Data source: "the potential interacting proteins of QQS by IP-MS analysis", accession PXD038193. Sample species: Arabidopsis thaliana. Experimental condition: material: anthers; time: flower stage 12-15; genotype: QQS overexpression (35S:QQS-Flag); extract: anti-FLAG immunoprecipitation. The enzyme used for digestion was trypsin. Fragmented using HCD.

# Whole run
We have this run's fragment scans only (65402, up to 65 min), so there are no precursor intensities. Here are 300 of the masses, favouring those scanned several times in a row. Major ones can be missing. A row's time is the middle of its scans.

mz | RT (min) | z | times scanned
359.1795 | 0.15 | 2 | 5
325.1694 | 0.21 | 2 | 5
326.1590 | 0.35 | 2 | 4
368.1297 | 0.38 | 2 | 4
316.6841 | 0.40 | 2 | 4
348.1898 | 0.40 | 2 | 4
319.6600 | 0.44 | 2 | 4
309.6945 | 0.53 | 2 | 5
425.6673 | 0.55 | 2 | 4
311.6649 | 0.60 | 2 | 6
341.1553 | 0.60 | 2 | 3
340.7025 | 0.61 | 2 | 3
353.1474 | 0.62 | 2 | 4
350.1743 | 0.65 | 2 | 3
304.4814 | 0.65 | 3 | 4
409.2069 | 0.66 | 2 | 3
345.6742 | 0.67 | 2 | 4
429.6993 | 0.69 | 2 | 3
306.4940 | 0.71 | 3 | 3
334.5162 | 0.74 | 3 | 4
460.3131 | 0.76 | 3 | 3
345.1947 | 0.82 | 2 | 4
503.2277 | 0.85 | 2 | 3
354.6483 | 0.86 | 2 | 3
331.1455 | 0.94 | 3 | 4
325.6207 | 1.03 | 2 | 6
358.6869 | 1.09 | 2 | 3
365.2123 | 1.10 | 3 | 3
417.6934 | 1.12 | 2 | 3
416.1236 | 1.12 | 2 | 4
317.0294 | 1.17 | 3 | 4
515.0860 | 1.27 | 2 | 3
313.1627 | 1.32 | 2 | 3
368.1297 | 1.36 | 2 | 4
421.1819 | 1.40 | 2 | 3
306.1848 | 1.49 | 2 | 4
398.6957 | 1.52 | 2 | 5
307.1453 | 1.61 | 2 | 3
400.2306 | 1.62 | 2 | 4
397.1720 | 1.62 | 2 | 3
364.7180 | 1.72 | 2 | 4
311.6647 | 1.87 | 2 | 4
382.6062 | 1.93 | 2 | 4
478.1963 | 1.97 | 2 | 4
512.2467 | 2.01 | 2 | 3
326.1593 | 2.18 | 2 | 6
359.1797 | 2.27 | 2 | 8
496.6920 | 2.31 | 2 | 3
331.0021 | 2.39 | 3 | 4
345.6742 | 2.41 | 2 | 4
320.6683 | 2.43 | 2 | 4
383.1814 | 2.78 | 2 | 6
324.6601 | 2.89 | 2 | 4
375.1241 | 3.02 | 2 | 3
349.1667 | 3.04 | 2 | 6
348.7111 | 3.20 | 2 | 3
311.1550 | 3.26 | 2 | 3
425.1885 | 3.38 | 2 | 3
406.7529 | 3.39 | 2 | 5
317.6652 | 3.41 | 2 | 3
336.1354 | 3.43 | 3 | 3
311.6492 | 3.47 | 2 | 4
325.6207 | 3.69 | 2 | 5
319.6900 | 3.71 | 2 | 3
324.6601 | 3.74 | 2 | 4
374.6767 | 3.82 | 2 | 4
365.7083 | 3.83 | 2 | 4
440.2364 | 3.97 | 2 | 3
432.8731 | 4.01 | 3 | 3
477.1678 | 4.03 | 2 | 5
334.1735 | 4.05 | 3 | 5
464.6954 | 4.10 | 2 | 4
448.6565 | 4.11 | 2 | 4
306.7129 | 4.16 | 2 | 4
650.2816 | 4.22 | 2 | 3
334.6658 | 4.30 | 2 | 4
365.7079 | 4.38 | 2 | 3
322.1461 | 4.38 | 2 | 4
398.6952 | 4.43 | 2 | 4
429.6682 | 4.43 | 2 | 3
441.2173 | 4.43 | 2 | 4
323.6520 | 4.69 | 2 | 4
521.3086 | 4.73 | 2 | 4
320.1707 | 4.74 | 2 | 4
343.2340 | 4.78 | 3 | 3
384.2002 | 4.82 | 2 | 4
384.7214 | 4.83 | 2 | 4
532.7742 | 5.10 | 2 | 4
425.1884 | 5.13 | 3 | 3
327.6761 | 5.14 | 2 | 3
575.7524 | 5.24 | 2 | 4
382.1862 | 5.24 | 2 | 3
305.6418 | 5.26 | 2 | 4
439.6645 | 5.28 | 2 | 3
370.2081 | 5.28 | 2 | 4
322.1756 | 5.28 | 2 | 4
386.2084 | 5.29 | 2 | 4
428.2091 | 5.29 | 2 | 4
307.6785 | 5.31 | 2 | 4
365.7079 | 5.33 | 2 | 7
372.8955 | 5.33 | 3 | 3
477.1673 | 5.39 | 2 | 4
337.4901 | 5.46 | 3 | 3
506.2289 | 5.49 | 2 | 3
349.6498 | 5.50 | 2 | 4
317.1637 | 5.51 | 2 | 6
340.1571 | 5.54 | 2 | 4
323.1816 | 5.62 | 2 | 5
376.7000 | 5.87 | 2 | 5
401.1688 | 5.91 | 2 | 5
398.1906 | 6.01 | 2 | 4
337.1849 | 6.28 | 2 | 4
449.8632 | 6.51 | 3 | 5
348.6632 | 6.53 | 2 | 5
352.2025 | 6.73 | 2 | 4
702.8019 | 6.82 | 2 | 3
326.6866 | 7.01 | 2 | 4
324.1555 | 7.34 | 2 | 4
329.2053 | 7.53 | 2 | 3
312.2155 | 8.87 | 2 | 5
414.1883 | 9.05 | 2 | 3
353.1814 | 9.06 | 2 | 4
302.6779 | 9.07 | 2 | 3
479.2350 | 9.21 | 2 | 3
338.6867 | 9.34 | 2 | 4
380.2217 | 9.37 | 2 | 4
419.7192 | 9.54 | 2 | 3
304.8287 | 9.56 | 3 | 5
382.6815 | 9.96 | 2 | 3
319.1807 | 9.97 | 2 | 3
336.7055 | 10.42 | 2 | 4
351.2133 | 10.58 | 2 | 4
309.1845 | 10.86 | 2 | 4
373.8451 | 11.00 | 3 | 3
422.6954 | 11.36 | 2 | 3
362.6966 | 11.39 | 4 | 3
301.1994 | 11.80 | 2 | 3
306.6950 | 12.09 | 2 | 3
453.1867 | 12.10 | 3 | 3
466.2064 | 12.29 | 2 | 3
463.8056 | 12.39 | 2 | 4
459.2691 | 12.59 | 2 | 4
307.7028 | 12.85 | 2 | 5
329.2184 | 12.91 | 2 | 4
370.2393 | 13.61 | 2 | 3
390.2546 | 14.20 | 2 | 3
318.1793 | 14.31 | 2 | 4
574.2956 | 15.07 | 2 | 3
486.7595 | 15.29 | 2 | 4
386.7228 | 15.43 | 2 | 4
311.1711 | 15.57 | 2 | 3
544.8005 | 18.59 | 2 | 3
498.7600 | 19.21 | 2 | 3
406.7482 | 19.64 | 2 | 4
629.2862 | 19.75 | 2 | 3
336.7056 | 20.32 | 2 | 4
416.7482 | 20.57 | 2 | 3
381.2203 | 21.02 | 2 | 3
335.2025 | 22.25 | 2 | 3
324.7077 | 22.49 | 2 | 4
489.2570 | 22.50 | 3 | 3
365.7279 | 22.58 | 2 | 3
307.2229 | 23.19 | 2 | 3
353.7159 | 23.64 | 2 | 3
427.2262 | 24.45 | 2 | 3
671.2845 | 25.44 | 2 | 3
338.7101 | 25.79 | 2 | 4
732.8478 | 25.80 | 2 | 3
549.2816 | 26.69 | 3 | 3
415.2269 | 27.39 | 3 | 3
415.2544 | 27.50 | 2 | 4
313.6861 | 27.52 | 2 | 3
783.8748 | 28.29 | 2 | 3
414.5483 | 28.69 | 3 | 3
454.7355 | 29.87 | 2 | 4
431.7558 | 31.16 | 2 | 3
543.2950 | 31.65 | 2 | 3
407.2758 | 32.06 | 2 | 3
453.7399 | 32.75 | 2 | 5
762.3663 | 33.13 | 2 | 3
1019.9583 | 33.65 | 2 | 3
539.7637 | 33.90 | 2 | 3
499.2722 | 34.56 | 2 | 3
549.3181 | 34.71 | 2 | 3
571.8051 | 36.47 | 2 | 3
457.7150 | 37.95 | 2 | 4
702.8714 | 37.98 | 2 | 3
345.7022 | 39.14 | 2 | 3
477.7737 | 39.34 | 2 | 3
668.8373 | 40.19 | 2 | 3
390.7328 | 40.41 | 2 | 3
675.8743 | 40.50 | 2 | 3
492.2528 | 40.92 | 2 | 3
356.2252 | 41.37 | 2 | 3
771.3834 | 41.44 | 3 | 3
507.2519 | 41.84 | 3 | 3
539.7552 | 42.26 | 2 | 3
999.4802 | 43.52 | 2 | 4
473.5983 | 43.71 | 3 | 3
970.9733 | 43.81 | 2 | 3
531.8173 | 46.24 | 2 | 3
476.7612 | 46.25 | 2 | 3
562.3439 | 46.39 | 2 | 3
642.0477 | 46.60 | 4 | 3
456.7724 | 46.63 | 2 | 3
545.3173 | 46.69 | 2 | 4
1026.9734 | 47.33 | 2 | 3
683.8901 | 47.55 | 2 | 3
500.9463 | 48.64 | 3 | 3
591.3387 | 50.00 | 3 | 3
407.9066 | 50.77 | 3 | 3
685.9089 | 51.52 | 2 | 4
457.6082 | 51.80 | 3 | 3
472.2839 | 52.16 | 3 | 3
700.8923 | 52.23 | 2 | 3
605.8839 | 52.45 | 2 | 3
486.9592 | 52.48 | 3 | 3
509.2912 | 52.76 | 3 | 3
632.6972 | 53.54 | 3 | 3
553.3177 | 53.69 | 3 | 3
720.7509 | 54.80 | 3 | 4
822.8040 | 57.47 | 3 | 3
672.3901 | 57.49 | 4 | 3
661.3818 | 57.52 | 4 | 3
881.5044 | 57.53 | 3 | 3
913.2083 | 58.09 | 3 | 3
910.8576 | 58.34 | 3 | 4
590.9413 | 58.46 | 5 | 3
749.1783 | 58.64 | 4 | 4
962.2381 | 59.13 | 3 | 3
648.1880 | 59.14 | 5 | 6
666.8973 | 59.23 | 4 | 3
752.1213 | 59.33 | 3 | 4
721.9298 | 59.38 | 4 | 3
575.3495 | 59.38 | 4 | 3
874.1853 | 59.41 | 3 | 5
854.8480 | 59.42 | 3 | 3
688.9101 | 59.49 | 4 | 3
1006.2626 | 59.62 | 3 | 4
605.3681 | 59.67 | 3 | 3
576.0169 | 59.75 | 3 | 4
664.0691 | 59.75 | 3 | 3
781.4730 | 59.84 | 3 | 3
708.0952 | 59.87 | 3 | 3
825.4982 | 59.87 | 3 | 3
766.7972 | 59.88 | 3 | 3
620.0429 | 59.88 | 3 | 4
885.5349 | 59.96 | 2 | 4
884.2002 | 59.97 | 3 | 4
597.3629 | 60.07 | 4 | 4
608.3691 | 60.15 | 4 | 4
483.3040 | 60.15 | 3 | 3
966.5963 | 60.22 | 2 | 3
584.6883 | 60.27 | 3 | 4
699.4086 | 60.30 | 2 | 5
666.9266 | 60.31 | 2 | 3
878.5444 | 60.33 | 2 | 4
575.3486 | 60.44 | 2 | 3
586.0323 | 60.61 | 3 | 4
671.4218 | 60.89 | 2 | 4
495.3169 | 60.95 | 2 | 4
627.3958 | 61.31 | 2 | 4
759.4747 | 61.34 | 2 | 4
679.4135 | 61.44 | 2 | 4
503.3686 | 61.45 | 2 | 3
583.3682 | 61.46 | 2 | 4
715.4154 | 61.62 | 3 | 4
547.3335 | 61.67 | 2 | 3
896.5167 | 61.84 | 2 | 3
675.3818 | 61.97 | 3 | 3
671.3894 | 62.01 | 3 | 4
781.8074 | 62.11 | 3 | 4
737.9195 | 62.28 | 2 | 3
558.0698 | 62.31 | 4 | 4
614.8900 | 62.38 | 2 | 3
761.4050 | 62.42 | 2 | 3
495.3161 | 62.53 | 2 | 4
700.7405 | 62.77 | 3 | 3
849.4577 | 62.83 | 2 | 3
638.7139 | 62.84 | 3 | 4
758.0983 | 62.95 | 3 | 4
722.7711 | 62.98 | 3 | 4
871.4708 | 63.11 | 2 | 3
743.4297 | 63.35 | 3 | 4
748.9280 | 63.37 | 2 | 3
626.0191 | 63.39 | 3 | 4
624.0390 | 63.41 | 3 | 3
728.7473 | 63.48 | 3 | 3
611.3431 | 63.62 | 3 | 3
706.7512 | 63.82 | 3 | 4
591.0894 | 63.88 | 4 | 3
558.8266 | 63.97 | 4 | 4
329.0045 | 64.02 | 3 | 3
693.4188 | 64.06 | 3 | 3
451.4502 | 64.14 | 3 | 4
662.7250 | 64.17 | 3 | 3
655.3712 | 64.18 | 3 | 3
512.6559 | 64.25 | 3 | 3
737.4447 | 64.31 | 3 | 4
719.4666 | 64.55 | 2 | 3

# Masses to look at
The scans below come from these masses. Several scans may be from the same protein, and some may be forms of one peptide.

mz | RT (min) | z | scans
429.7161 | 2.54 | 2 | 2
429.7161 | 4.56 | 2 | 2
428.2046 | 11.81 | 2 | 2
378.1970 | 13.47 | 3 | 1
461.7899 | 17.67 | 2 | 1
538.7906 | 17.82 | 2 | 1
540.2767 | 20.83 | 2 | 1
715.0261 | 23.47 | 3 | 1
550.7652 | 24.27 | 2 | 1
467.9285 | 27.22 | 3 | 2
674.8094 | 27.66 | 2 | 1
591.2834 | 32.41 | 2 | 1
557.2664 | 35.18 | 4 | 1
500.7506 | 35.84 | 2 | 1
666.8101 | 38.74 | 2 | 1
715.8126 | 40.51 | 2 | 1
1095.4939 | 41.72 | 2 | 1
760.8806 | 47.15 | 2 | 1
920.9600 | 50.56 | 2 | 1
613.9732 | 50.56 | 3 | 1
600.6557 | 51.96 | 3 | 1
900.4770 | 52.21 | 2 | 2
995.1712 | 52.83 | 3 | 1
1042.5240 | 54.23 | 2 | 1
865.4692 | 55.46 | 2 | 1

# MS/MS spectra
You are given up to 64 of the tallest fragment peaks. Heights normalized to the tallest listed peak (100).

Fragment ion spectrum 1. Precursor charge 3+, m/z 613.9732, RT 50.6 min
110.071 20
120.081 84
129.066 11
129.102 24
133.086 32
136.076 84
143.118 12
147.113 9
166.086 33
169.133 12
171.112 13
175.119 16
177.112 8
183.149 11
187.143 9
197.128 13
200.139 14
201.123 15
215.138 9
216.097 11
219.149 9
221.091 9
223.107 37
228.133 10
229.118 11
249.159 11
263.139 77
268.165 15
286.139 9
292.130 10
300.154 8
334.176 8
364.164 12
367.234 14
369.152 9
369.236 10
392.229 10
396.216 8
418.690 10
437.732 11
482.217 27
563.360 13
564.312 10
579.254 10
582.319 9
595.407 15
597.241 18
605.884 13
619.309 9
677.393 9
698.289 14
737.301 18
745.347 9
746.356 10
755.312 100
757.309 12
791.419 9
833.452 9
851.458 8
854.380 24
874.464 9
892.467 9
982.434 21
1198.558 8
Interpreted peaks:
120.081 → immonium F
129.066 → b2
136.076 → immonium Y
143.118 → int. VA-CO
169.133 → int. PV-CO
171.112 → int. VA
175.119 → y1
197.128 → int. PV
216.097 → b3
221.091 → int. YG
228.133 → int. GAV
268.165 → int. PVA
292.130 → int. YGA
334.176 → int. LYG
367.234 → int. PVAV
369.152 → y6-H2O++
418.690 → y7-H2O++
482.217 → y3
564.312 → b7-H2O
582.319 → b7
597.241 → y4
677.393 → b8-H2O
698.289 → y5
737.301 → y6-H2O
755.312 → y6
854.380 → y7
982.434 → y9
Sequences that fit: {"AGSPVAVLYGAVGTDC[+57.0215]FR": "99%"}
Protein: UDP-glucose:glycoprotein glucosyltransferase (UGGT, Q0WL80)
Likely also present: KYEPTIGVEVHPLDFFTNC[+57.0215]GK (4+, m/z 613.56): y1 147.113, y3 364.164, y5 579.254, b5 619.309, y10 1198.558

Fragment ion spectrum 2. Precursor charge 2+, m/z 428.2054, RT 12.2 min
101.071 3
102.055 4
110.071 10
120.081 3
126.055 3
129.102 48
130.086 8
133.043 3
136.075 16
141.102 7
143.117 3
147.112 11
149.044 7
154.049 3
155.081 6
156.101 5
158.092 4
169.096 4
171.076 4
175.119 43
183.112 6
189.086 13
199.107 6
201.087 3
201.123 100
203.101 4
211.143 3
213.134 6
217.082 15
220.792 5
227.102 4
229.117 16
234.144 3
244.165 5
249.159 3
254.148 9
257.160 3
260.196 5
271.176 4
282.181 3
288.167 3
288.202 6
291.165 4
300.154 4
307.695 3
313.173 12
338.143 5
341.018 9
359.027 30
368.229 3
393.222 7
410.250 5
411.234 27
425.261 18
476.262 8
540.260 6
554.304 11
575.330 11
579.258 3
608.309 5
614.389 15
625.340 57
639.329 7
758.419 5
Interpreted peaks:
102.055 → immonium E
120.081 → immonium F
158.092 → y1-NH3
175.119 → y1
189.086 → a2
217.082 → b2
393.222 → y3
476.262 → y4-CH4SO
540.260 → y4
575.330 → y5-CH4SO
639.329 → y5
Sequences that fit: {"SEVM[+15.9949]AFR": "90%"}
Protein: UDP-glucose:glycoprotein glucosyltransferase (UGGT, Q0WL80)

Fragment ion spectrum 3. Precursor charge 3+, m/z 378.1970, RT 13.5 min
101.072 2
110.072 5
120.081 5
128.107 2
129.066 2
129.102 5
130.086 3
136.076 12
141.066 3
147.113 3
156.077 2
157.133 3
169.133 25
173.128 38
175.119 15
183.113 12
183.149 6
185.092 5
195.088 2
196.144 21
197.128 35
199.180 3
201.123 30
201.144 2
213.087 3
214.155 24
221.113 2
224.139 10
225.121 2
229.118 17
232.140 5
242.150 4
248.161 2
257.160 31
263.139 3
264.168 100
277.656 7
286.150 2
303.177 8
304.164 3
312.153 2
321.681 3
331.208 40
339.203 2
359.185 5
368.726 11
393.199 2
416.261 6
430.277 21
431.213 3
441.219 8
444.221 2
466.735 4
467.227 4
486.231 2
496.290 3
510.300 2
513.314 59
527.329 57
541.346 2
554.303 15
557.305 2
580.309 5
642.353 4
Interpreted peaks:
110.072 → immonium H
136.076 → immonium Y
173.128 → a2
175.119 → y1
183.113 → b2-H2O
201.123 → b2
286.150 → y2-H2O
304.164 → y2
359.185 → y5++
431.213 → y7++
466.735 → y8++
467.227 → y3
580.309 → y4
Sequences that fit: {"SIASGHLYER": "90%"}
Protein: UDP-glucose:glycoprotein glucosyltransferase (UGGT, Q0WL80)

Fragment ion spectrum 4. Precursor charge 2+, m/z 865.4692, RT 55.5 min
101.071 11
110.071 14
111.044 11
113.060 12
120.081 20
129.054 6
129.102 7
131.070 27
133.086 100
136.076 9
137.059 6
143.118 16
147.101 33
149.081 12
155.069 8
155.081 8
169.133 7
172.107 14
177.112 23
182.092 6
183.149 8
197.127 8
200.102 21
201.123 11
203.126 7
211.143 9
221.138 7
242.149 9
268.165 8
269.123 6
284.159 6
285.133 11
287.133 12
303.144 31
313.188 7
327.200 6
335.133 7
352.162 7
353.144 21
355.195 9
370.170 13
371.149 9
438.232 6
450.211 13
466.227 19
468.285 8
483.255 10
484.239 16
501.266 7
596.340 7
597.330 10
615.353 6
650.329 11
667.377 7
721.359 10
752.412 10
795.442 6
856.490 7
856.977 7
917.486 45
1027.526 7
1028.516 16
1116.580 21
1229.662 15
Interpreted peaks:
101.071 → a1
110.071 → immonium H
120.081 → immonium F
169.133 → int. PV-CO
172.107 → a2
182.092 → b2-H2O
197.127 → int. PV
200.102 → b2
201.123 → int. SL
268.165 → int. PVA
269.123 → b3-H2O
285.133 → y2-H2O
287.133 → b3
303.144 → y2
313.188 → int. LAQ
355.195 → int. PVAS
370.170 → b4-H2O
450.211 → y3
483.255 → b5-H2O
484.239 → b5-NH3
501.266 → b5
596.340 → b6-H2O
650.329 → y5
667.377 → b7-H2O
721.359 → y6
795.442 → b8-H2O
917.486 → y8
1027.526 → y9-H2O
1028.516 → y9-NH3
1116.580 → y10
1229.662 → y11
Sequences that fit: {"QASTLLAQPVASLFHF": "99%"}
Protein: UDP-glucose:glycoprotein glucosyltransferase (UGGT, Q0WL80)

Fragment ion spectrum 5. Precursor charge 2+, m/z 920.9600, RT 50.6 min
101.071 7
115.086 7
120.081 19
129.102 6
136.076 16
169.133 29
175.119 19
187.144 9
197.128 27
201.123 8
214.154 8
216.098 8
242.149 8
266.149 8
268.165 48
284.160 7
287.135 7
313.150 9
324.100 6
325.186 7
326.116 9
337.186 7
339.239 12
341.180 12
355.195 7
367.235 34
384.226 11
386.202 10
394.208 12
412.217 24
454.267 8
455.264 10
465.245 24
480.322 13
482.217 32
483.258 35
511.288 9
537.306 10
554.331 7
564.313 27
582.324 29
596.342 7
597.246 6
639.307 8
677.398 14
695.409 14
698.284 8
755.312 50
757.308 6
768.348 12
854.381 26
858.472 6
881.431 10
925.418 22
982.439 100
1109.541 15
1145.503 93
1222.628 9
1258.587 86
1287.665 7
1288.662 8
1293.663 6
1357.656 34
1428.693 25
Interpreted peaks:
101.071 → a2
120.081 → immonium F
136.076 → immonium Y
169.133 → int. PV-CO
175.119 → y1
197.128 → int. PV
216.098 → b3
266.149 → int. SPV-H2O
268.165 → int. PVA
284.160 → int. SPV
313.150 → b4
341.180 → int. GSPV
355.195 → int. SPVA
367.235 → int. PVAV
384.226 → a5
394.208 → b5-H2O
412.217 → b5
455.264 → a6
465.245 → b6-H2O
482.217 → y3
483.258 → b6
554.331 → a7
564.313 → b7-H2O
582.324 → b7
597.246 → y4
677.398 → b8-H2O
695.409 → b8
755.312 → y6
854.381 → y7
858.472 → b9
925.418 → y8
982.439 → y9
1145.503 → y10
1258.587 → y11
1357.656 → y12
1428.693 → y13
Sequences that fit: {"AGSPVAVLYGAVGTDC[+57.0215]FR via the M+1 peak": "99%"}
Protein: UDP-glucose:glycoprotein glucosyltransferase (UGGT, Q0WL80)

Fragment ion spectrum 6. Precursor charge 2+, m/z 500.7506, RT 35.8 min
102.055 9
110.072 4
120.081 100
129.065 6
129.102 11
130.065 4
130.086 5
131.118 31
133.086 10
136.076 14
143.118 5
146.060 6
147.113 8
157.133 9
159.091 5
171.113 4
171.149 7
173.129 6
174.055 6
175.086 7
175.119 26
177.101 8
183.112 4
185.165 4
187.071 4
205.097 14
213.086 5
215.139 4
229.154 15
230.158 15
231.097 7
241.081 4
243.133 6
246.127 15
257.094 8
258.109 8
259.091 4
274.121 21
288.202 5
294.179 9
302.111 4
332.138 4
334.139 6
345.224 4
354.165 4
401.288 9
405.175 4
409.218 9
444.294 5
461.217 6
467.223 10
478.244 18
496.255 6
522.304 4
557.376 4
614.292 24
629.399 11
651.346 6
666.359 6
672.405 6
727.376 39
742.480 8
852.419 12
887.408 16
Interpreted peaks:
102.055 → immonium E
120.081 → immonium F
136.076 → immonium Y
175.119 → y1
246.127 → a2
274.121 → b2
467.223 → y3
614.292 → y4
727.376 → y5
887.408 → y6
Sequences that fit: {"LC[+57.0215]LFYER": "98%"}
Protein: UDP-glucose:glycoprotein glucosyltransferase (UGGT, Q0WL80)

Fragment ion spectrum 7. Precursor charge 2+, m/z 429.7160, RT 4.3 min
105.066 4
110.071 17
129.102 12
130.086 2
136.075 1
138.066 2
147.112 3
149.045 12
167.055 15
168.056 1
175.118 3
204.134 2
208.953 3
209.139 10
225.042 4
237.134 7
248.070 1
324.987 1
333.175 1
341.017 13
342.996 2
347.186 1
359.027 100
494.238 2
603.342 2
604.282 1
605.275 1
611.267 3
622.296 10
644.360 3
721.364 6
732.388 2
Interpreted peaks:
110.071 → immonium H
175.118 → y1
209.139 → a2
237.134 → b2
494.238 → y4
604.282 → y5-H2O
605.275 → y5-NH3
622.296 → y5
721.364 → y6
Sequences that fit: {"HVQTSMR": "99%"}
Protein: UDP-glucose:glycoprotein glucosyltransferase (UGGT, Q0WL80)

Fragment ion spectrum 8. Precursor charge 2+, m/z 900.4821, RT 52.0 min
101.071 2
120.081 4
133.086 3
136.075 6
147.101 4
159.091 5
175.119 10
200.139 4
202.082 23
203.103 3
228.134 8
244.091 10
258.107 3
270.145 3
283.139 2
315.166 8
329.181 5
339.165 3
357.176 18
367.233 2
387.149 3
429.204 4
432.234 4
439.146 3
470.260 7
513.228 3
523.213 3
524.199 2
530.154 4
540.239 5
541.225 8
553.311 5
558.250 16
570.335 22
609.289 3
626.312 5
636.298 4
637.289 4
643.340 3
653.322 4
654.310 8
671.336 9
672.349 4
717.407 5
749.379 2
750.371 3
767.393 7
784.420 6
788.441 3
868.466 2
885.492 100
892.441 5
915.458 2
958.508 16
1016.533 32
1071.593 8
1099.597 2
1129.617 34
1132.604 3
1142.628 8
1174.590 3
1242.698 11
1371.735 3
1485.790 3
Interpreted peaks:
101.071 → immonium Q
120.081 → immonium F
175.119 → y1
200.139 → int. NI-CO
202.082 → b2
228.134 → int. NI
244.091 → int. NE
283.139 → int. PGQ
315.166 → b3
339.165 → int. INE-H2O
357.176 → int. INE
429.204 → b4
470.260 → int. INEI
540.239 → b5-H2O
541.225 → b5-NH3
553.311 → y5-NH3
558.250 → b5
570.335 → y5
643.340 → a6
653.322 → b6-H2O
654.310 → b6-NH3
671.336 → b6
717.407 → y6
767.393 → b7-NH3
784.420 → b7
788.441 → y7
868.466 → y8-NH3
885.492 → y8
915.458 → b8
1016.533 → y9
1129.617 → y10
1242.698 → y11
1371.735 → y12
1485.790 → y13
Sequences that fit: {"SNINEILMPAFPGQLR": "99%"}
Protein: UDP-glucose:glycoprotein glucosyltransferase (UGGT, Q0WL80)

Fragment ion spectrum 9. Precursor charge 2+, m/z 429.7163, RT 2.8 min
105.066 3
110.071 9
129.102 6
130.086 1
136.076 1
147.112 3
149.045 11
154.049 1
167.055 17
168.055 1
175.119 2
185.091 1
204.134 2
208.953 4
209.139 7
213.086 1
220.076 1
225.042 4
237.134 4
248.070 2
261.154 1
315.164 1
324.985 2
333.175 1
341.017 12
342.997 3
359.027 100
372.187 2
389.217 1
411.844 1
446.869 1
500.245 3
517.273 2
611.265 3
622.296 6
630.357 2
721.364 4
Same precursor as scan 7, but 2 min earlier. The peaks in common include scan 7's b2, y1, y5 and y6.
Interpreted peaks:
110.071 → immonium H
175.119 → y1
209.139 → a2
237.134 → b2
622.296 → y5
721.364 → y6
Sequences that fit: {"HVQTSMR": "85%"}
Protein: UDP-glucose:glycoprotein glucosyltransferase (UGGT, Q0WL80)

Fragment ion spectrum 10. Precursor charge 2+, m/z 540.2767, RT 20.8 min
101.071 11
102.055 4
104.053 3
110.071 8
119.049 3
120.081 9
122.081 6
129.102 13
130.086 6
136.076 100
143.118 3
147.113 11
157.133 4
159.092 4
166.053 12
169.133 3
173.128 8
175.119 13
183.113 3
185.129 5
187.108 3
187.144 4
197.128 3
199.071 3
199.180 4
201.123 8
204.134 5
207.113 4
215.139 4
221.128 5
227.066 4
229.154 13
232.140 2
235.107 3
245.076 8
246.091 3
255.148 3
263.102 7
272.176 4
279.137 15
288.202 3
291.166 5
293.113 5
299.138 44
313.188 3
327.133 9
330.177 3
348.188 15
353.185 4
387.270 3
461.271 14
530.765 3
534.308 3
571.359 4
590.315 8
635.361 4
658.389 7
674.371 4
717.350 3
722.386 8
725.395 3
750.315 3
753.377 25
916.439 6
Interpreted peaks:
102.055 → a1
104.053 → immonium M
175.119 → y1
227.066 → b2-H2O
245.076 → b2
288.202 → y2
353.185 → y6-NH3++
387.270 → y3
534.308 → y4
571.359 → y5-CH4SO
658.389 → y6-CH4SO
722.386 → y6
Sequences that fit: {"EDLSTM[+15.9949]VIR": "90%"}
Protein: UDP-glucose:glycoprotein glucosyltransferase (UGGT, Q0WL80)

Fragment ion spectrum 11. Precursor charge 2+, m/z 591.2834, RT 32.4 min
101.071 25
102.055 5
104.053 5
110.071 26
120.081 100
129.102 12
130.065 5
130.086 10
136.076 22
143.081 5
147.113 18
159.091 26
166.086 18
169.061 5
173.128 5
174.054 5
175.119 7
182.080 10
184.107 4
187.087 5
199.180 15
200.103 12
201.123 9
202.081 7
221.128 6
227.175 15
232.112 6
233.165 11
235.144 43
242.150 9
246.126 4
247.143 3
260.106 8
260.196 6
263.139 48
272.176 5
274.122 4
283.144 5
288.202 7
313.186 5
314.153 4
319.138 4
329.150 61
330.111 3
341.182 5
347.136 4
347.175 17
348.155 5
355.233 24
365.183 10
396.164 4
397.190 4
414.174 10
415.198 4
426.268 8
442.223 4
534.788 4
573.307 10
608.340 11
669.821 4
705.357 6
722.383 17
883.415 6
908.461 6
Interpreted peaks:
102.055 → a1
120.081 → immonium F
129.102 → y1-H2O
130.086 → y1-NH3
147.113 → y1
159.091 → immonium W
169.061 → b2-H2O
260.196 → y2
608.340 → y5
705.357 → y6-NH3
722.383 → y6
908.461 → y7
Sequences that fit: {"EGSWNSNFLK": "99%"}
Protein: UDP-glucose:glycoprotein glucosyltransferase (UGGT, Q0WL80)

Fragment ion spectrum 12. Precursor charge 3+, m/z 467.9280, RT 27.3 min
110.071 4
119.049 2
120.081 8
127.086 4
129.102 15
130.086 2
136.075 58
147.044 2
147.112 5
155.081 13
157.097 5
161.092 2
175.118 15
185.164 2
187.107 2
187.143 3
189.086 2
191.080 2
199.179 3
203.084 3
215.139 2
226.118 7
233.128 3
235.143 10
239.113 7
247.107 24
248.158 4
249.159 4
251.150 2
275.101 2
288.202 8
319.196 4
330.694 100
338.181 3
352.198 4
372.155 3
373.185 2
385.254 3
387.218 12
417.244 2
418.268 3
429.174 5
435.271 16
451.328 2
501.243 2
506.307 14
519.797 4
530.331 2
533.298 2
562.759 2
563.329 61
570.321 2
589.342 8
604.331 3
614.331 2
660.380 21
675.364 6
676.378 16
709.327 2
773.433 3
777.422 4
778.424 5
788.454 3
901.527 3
Interpreted peaks:
110.071 → immonium H
129.102 → y1-H2O
130.086 → y1-NH3
136.075 → immonium Y
147.112 → y1
235.143 → a2
248.158 → y2
319.196 → y3
338.181 → y7++
352.198 → int. THL
418.268 → y4
435.271 → int. HLLA
501.243 → b4
519.797 → y10++
533.298 → y5
570.321 → y11++
604.331 → y6
614.331 → b5
675.364 → y7
788.454 → y8
901.527 → y9
Sequences that fit: {"YVTHLLAADVATK": "99%"}
Protein: UDP-glucose:glycoprotein glucosyltransferase (UGGT, Q0WL80)

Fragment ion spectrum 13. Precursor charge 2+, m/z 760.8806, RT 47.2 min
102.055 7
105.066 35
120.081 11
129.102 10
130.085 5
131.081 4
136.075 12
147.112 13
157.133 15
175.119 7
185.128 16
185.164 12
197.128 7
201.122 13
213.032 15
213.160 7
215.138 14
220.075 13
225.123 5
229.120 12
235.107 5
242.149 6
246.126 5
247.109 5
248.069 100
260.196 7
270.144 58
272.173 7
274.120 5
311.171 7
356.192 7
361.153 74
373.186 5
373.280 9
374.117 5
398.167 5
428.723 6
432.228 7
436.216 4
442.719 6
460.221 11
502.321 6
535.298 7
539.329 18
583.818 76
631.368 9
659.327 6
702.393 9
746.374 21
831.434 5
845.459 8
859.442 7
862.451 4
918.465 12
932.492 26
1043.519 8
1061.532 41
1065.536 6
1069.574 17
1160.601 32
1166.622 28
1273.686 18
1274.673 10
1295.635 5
Interpreted peaks:
102.055 → immonium E
129.102 → y1-H2O
130.085 → y1-NH3
147.112 → y1
220.075 → a2
248.069 → b2
260.196 → y2
361.153 → b3
373.186 → int. C[+57.0215]LV
373.280 → y3
374.117 → int. DEE
432.228 → a4
460.221 → b4
502.321 → y4
631.368 → y5
845.459 → y7
932.492 → y8
1043.519 → y9-H2O
1061.532 → y9
1160.601 → y10
1273.686 → y11
Sequences that fit: {"SC[+57.0215]LVESVDEELLK": "99%"}
Protein: UDP-glucose:glycoprotein glucosyltransferase (UGGT, Q0WL80)
Likely also present: ALGNPPLLSSWNPR (2+, m/z 761.41): y1 175.119, b2 185.128, b3 242.149, y2 272.173, b4 356.192, y5 659.327, y7 859.442, y9 1069.574, y10 1166.622

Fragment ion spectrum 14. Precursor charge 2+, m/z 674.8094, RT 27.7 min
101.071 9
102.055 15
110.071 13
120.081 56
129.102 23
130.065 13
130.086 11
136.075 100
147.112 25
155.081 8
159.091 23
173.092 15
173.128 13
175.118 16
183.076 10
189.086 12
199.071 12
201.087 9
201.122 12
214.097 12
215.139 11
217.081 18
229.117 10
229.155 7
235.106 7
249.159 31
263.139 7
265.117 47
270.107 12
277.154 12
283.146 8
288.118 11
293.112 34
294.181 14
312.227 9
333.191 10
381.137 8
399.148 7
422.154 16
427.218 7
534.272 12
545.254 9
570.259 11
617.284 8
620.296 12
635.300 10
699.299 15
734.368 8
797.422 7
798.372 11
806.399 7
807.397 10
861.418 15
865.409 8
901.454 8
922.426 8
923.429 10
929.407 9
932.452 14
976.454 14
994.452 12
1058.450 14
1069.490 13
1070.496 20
Interpreted peaks:
102.055 → a1
120.081 → immonium F
129.102 → y1-H2O
130.086 → y1-NH3
147.112 → y1
173.092 → a2
183.076 → b2-H2O
201.087 → b2
270.107 → b3-H2O
277.154 → y2-NH3
288.118 → b3
294.181 → y2
399.148 → b4-H2O
797.422 → y7-CH4SO
861.418 → y7
932.452 → y8
Sequences that fit: {"EASEASSM[+15.9949]FVFK": "99%"}
Protein: UDP-glucose:glycoprotein glucosyltransferase (UGGT, Q0WL80)
Likely also present: YEEMVEFM[+15.9949]EK (2+, m/z 675.78): b2 293.112, b3 422.154, y4 570.259, y5 699.299, y6 798.372, y7 929.407, y8 1058.450

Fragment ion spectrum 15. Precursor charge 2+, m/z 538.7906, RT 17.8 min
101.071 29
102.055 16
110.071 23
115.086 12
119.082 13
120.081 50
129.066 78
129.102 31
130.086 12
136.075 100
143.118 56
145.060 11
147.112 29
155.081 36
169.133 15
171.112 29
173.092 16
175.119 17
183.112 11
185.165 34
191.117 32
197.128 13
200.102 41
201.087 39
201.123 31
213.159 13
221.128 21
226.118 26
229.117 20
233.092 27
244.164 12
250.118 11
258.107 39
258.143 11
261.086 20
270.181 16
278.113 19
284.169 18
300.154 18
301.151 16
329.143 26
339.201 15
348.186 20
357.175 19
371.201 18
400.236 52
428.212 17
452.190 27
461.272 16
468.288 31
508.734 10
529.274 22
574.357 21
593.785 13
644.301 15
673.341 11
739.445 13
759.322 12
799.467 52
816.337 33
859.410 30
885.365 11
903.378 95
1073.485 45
Interpreted peaks:
101.071 → immonium Q
129.102 → y1-H2O
130.086 → y1-NH3
136.075 → immonium Y
147.112 → y1
250.118 → a2
258.143 → int. ISG
261.086 → b2-NH3
278.113 → b2
339.201 → int. PQI
348.186 → y4
400.236 → y8++
461.272 → y5
574.357 → y6
799.467 → y8
Sequences that fit: {"YNPQIISGGK": "99%"}
Protein: UDP-glucose:glycoprotein glucosyltransferase (UGGT, Q0WL80)
Likely also present: AGAEVIGISGDDSASHK (3+, m/z 538.60): b2 129.066, b3 200.102, y2 284.169, b4 329.143, y3 371.201, b5 428.212, y5 529.274, y6 644.301, y7 759.322, y9 903.378, y11 1073.485

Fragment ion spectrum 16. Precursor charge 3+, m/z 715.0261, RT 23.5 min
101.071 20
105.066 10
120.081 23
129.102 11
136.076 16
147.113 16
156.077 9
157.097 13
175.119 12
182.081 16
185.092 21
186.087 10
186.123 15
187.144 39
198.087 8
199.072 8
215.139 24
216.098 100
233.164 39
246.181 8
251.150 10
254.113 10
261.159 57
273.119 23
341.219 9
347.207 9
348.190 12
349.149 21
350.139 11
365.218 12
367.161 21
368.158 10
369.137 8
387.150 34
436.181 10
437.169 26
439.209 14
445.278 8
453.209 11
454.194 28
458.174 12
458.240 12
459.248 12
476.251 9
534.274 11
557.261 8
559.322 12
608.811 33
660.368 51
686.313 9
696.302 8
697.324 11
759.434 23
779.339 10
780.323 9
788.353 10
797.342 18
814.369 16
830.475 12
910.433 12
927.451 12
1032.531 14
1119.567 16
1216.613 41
Interpreted peaks:
101.071 → immonium Q
129.102 → y1-H2O
147.113 → y1
187.144 → a2
215.139 → b2
246.181 → y2
387.150 → int. PSSD
445.278 → y4
559.322 → y5
608.811 → y12++
660.368 → y6
686.313 → b7
759.434 → y7
797.342 → b8-NH3
814.369 → b8
830.475 → y8
910.433 → b9-NH3
927.451 → b9
1032.531 → y10
1119.567 → y11
1216.613 → y12
Sequences that fit: {"TIENNGGQIPSSDAVTNAQVK": "99%"}
Protein: UDP-glucose:glycoprotein glucosyltransferase (UGGT, Q0WL80)

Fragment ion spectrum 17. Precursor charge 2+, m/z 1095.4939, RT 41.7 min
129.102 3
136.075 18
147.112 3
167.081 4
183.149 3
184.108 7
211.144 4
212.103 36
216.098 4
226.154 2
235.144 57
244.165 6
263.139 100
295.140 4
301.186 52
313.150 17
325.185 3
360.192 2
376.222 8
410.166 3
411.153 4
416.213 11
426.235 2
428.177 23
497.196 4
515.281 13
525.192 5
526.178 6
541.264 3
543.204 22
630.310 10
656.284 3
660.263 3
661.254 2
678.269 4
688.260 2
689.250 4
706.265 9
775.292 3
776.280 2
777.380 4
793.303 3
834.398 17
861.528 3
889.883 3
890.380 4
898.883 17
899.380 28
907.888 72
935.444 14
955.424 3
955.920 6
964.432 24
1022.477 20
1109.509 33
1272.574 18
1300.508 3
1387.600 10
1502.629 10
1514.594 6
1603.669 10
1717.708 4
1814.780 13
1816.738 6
Interpreted peaks:
129.102 → y1-H2O
136.075 → immonium Y
147.112 → y1
183.149 → int. LP-CO
184.108 → int. PN-CO
211.144 → int. LP
212.103 → int. PN
216.098 → int. NT
226.154 → y2-H2O
235.144 → a2
244.165 → y2
263.139 → b2
295.140 → int. PNT-H2O
301.186 → y3
313.150 → int. PNT
325.185 → int. LPN
376.222 → b3
416.213 → y4
426.235 → int. LPNT
428.177 → int. PNTD
515.281 → y5
543.204 → int. PNTDD
630.310 → y6
706.265 → int. PNTDDY
777.380 → y7
834.398 → y8
898.883 → y17-H2O++
899.380 → y17-NH3++
907.888 → y17++
935.444 → y9
955.424 → y18-H2O++
955.920 → y18-NH3++
964.432 → y18++
1022.477 → y10
1109.509 → y11
1272.574 → y12
1387.600 → y13
1502.629 → y14
1603.669 → y15
1717.708 → y16
1814.780 → y17
Sequences that fit: {"YVLPNTDDYSSTGFDVDGPK": "99%"}
Protein: UDP-glucose:glycoprotein glucosyltransferase (UGGT, Q0WL80)

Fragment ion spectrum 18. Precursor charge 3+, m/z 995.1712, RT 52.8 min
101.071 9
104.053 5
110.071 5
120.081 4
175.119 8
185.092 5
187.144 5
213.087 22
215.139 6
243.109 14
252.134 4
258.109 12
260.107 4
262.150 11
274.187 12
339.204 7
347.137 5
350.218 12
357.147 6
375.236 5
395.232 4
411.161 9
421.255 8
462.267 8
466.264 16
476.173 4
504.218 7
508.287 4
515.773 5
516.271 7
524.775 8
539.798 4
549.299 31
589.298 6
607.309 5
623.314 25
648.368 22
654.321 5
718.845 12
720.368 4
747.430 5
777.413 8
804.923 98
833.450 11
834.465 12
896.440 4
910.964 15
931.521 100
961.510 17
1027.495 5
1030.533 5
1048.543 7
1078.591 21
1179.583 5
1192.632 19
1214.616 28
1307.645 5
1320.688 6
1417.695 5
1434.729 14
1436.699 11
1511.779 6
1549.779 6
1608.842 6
Interpreted peaks:
101.071 → immonium Q
104.053 → immonium M
110.071 → immonium H
120.081 → immonium F
175.119 → y1
185.092 → int. PS
213.087 → int. DP
243.109 → int. NQ
258.109 → int. QE
260.107 → int. MQ
262.150 → y2
339.204 → int. PLQ
347.137 → int. QSM
350.218 → b3
375.236 → y3
411.161 → int. HASD
421.255 → b4
462.267 → y4
466.264 → y9++
504.218 → int. NQNF
508.287 → b5
515.773 → b10-H2O++
524.775 → b10++
539.798 → y10++
549.299 → y5
623.314 → b6
648.368 → y6
654.321 → b12++
718.845 → b13++
720.368 → b7
747.430 → y7
833.450 → b8
834.465 → y8
896.440 → b16++
931.521 → y9
961.510 → b9
1030.533 → b10-H2O
1048.543 → b10
1078.591 → y10
1179.583 → b11
1192.632 → y11
1307.645 → b12
1320.688 → y12
1417.695 → y13-NH3
1434.729 → y13
1549.779 → b14
Sequences that fit: {"IVHASDPLQSMQEINQNFPSVVSSLSR": "99%"}
Protein: UDP-glucose:glycoprotein glucosyltransferase (UGGT, Q0WL80)
Likely also present: GLPDPPSLPAWLTEQDVR (2+, m/z 996.02): y2 274.187, b8 777.413, y10 1214.616, y13 1511.779, y14 1608.842

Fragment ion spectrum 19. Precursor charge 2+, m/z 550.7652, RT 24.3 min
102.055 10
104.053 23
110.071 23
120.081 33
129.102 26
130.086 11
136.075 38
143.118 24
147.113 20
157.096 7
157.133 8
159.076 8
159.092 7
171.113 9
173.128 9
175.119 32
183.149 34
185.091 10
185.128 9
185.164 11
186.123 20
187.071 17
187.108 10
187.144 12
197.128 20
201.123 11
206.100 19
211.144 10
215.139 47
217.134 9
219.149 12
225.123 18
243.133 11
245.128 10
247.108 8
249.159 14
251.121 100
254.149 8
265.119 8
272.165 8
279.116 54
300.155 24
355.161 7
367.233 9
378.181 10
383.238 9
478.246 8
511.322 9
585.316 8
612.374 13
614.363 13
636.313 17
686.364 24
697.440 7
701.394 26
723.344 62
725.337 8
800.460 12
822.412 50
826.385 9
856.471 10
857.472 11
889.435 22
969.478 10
Interpreted peaks:
104.053 → immonium M
120.081 → immonium F
175.119 → y1
251.121 → a2
279.116 → b2
378.181 → b3
478.246 → y4
636.313 → y6
723.344 → y7
822.412 → y8
969.478 → y9
Sequences that fit: {"MFVSSAMATR": "99%"}
Protein: UDP-glucose:glycoprotein glucosyltransferase (UGGT, Q0WL80)

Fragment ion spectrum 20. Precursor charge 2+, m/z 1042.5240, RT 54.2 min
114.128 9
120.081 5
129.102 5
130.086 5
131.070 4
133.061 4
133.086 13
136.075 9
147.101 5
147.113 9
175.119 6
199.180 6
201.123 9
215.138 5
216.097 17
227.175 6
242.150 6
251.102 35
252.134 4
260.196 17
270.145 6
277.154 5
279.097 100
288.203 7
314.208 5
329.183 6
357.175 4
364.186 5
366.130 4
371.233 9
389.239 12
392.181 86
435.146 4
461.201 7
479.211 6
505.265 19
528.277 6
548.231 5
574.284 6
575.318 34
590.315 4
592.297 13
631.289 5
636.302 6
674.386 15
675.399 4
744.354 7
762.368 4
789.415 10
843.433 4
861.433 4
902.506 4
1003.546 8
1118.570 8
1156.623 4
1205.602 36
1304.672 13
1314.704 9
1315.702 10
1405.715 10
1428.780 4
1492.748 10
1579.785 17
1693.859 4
Interpreted peaks:
129.102 → y1-H2O
130.086 → y1-NH3
136.075 → immonium Y
147.113 → y1
199.180 → int. LL-CO
201.123 → int. LS
215.138 → int. TL
227.175 → int. LL
251.102 → a2
260.196 → y2
277.154 → int. YL
279.097 → b2
314.208 → int. LLS
364.186 → a3
371.233 → y3-H2O
389.239 → y3
392.181 → b3
505.265 → b4
528.277 → int. VWEL
574.284 → b5-H2O
575.318 → y4
592.297 → b5
674.386 → y5
762.368 → b7-H2O
789.415 → y6
861.433 → b8-H2O
1003.546 → y8
1118.570 → y9
1205.602 → y10
1304.672 → y11
1405.715 → y12
1492.748 → y13
1579.785 → y14
Sequences that fit: {"DYLLSSTVSDTLDVWELK": "99%"}
Protein: UDP-glucose:glycoprotein glucosyltransferase (UGGT, Q0WL80)

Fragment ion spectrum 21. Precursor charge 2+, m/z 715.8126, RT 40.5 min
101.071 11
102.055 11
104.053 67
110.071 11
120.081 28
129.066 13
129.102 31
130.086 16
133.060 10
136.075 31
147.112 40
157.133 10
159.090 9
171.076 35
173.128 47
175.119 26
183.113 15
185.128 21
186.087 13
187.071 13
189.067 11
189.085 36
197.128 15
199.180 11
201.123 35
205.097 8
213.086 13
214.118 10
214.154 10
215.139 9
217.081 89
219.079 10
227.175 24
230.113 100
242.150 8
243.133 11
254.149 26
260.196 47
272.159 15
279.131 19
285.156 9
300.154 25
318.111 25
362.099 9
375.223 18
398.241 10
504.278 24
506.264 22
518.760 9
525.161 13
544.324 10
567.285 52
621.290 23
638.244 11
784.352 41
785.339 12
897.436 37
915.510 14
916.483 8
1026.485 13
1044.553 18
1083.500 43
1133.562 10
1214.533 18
Interpreted peaks:
102.055 → immonium E
104.053 → immonium M
129.102 → y1-H2O
130.086 → y1-NH3
136.075 → immonium Y
147.112 → y1
189.085 → a2
217.081 → b2
260.196 → y2
300.154 → int. GEL
318.111 → int. MGE
362.099 → int. DMD
375.223 → y3
506.264 → y4
525.161 → int. YDMD
621.290 → y5
784.352 → y6
897.436 → y7
1026.485 → y8
1083.500 → y9
1214.533 → y10
Sequences that fit: {"TDMGELYDMDIK": "99%"}
Protein: UDP-glucose:glycoprotein glucosyltransferase (UGGT, Q0WL80)

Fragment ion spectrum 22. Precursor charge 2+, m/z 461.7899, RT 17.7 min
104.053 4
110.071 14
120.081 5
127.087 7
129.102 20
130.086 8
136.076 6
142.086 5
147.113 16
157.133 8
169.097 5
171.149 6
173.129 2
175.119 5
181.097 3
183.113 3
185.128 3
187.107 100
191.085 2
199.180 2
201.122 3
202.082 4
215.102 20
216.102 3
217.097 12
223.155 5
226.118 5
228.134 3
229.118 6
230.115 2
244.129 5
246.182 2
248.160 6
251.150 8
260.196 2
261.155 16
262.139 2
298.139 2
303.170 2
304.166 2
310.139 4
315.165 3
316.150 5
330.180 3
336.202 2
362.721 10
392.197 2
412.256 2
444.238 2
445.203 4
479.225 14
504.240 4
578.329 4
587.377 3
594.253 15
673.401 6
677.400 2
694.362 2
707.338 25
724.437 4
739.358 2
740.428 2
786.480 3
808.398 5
Interpreted peaks:
110.071 → immonium H
129.102 → y1-H2O
130.086 → y1-NH3
147.113 → y1
171.149 → a2
246.182 → y2
336.202 → b3
362.721 → y6++
412.256 → y7++
578.329 → b5
587.377 → y5
677.400 → b6
724.437 → y6
Sequences that fit: {"VVHLEVVK": "99%"}
Protein: UDP-glucose:glycoprotein glucosyltransferase (UGGT, Q0WL80)

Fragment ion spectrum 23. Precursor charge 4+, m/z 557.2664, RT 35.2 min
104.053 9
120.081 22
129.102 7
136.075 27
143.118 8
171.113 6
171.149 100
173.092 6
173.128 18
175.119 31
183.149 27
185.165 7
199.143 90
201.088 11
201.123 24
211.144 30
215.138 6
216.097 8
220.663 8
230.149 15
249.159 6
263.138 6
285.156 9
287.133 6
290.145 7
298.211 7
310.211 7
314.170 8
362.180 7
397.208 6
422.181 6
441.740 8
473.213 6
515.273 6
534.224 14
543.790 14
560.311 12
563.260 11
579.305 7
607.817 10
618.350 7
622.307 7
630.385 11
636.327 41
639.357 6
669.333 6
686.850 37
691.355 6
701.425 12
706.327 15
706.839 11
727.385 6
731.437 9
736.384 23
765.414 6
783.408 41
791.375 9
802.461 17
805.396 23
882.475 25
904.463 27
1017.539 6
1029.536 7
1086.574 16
Interpreted peaks:
104.053 → immonium M
136.075 → immonium Y
175.119 → y1
534.224 → y8-H2O++
579.305 → y4-H2O
669.333 → b6-H2O
Sequences that fit: {"SVHVTYLNNLEEDDMYKR": "60%"}
Protein: UDP-glucose:glycoprotein glucosyltransferase (UGGT, Q0WL80), if the peptide is right
Likely also present: VVVTGGAGFVGSHLVDR (3+, m/z 557.31): b2 199.143, y2 290.145, b3 298.211, y5 639.357, y7 783.408, y8 882.475, y10 1086.574

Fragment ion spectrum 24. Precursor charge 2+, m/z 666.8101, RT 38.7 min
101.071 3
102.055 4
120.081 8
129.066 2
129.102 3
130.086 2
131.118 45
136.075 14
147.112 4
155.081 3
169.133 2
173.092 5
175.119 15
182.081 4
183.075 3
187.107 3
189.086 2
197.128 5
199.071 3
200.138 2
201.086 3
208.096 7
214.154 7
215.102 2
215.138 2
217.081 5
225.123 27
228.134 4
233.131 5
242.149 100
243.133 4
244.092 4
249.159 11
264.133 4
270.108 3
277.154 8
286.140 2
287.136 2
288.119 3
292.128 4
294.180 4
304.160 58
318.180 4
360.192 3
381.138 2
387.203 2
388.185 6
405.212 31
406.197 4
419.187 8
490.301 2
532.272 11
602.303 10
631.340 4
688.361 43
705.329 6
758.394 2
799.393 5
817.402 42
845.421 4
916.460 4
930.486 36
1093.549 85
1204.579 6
Compared with scan 14, the neutral mass is about 16.00 Da lighter. Recurring here: that scan's b2, b3, y1 and y2. Moved by the same mass: that scan's y7 to 845.421, y8 to 916.460.
Interpreted peaks:
102.055 → a1
120.081 → immonium F
129.102 → y1-H2O
130.086 → y1-NH3
147.112 → y1
173.092 → a2
183.075 → b2-H2O
201.086 → b2
270.108 → b3-H2O
277.154 → y2-NH3
288.119 → b3
294.180 → y2
758.394 → y6
845.421 → y7
916.460 → y8
Sequences that fit: {"EASEASSMFVFK": "90%"}
Protein: UDP-glucose:glycoprotein glucosyltransferase (UGGT, Q0WL80)

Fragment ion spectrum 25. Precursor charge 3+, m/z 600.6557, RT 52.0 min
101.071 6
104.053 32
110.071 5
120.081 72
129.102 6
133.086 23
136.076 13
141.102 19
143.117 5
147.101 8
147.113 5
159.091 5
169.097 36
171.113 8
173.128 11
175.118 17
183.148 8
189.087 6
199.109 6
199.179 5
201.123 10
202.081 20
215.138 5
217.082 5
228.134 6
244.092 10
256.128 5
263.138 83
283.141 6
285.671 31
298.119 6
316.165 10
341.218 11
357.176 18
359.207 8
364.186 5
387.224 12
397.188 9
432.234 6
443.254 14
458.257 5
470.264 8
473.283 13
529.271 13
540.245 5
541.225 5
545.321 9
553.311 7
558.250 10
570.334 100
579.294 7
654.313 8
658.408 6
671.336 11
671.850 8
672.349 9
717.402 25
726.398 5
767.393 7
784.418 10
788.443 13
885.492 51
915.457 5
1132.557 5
Same neutral mass as scan 8, in a different charge state and at about the same time. Shared peaks include that scan's b6, b7, b8, y1, y5, y6, y7 and y8.
Interpreted peaks:
101.071 → immonium Q
104.053 → immonium M
120.081 → immonium F
141.102 → int. PA-CO
169.097 → int. PA
175.118 → y1
202.081 → b2
228.134 → int. NI
244.092 → int. NE
283.141 → int. PGQ
285.671 → y5++
316.165 → int. PAF
357.176 → int. INE
359.207 → y6++
443.254 → y8++
473.283 → y4
540.245 → b5-H2O
541.225 → b5-NH3
553.311 → y5-NH3
558.250 → b5
570.334 → y5
654.313 → b6-NH3
671.336 → b6
717.402 → y6
767.393 → b7-NH3
784.418 → b7
788.443 → y7
885.492 → y8
915.457 → b8
Sequences that fit: {"SNINEILMPAFPGQLR": "99%"}
Protein: UDP-glucose:glycoprotein glucosyltransferase (UGGT, Q0WL80)

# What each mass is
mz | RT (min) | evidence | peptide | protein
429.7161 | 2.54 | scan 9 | HVQTSMR | UGGT
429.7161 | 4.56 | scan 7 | HVQTSMR | UGGT
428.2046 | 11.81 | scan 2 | SEVM[+15.9949]AFR | UGGT
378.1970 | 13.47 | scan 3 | SIASGHLYER | UGGT
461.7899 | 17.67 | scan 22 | VVHLEVVK | UGGT
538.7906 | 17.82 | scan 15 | YNPQIISGGK | UGGT
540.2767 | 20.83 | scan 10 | EDLSTM[+15.9949]VIR | UGGT
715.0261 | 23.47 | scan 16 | TIENNGGQIPSSDAVTNAQVK | UGGT
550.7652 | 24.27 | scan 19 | MFVSSAMATR | UGGT
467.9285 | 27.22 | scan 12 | YVTHLLAADVATK | UGGT
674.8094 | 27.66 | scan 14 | EASEASSM[+15.9949]FVFK | UGGT
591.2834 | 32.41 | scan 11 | EGSWNSNFLK | UGGT
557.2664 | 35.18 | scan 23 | SVHVTYLNNLEEDDMYKR (uncertain) | UGGT, if the peptide is right
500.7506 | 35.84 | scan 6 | LC[+57.0215]LFYER | UGGT
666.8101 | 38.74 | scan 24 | EASEASSMFVFK | UGGT
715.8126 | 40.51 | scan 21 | TDMGELYDMDIK | UGGT
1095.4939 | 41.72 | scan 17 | YVLPNTDDYSSTGFDVDGPK | UGGT
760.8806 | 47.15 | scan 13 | SC[+57.0215]LVESVDEELLK | UGGT
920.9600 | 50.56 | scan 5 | AGSPVAVLYGAVGTDC[+57.0215]FR via the M+1 peak | UGGT
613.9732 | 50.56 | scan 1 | AGSPVAVLYGAVGTDC[+57.0215]FR | UGGT
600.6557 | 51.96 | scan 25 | SNINEILMPAFPGQLR | UGGT
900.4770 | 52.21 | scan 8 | SNINEILMPAFPGQLR | UGGT
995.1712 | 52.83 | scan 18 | IVHASDPLQSMQEINQNFPSVVSSLSR | UGGT
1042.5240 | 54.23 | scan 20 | DYLLSSTVSDTLDVWELK | UGGT
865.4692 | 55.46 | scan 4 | QASTLLAQPVASLFHF | UGGT

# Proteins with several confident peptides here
- Scans 1, 2, 3, 4, 5, 6, 7, 8, 9, 10, 11, 12, 13, 14, 15, 16, 17, 18, 19, 20, 21, 22, 24 and 25: 20 peptides of UDP-glucose:glycoprotein glucosyltransferase (UGGT, Q0WL80). These scans cover residues 92-107, 190-207, 309-333, 343-369, 476-491, 542-571, 643-654, 718-727, 763-775, 838-844, 880-892, 976-985, 1039-1045, 1065-1084, 1230-1237, 1261-1270, 1305-1314 and 1410-1421 of its 1613 residues. Scan 23 may belong here too.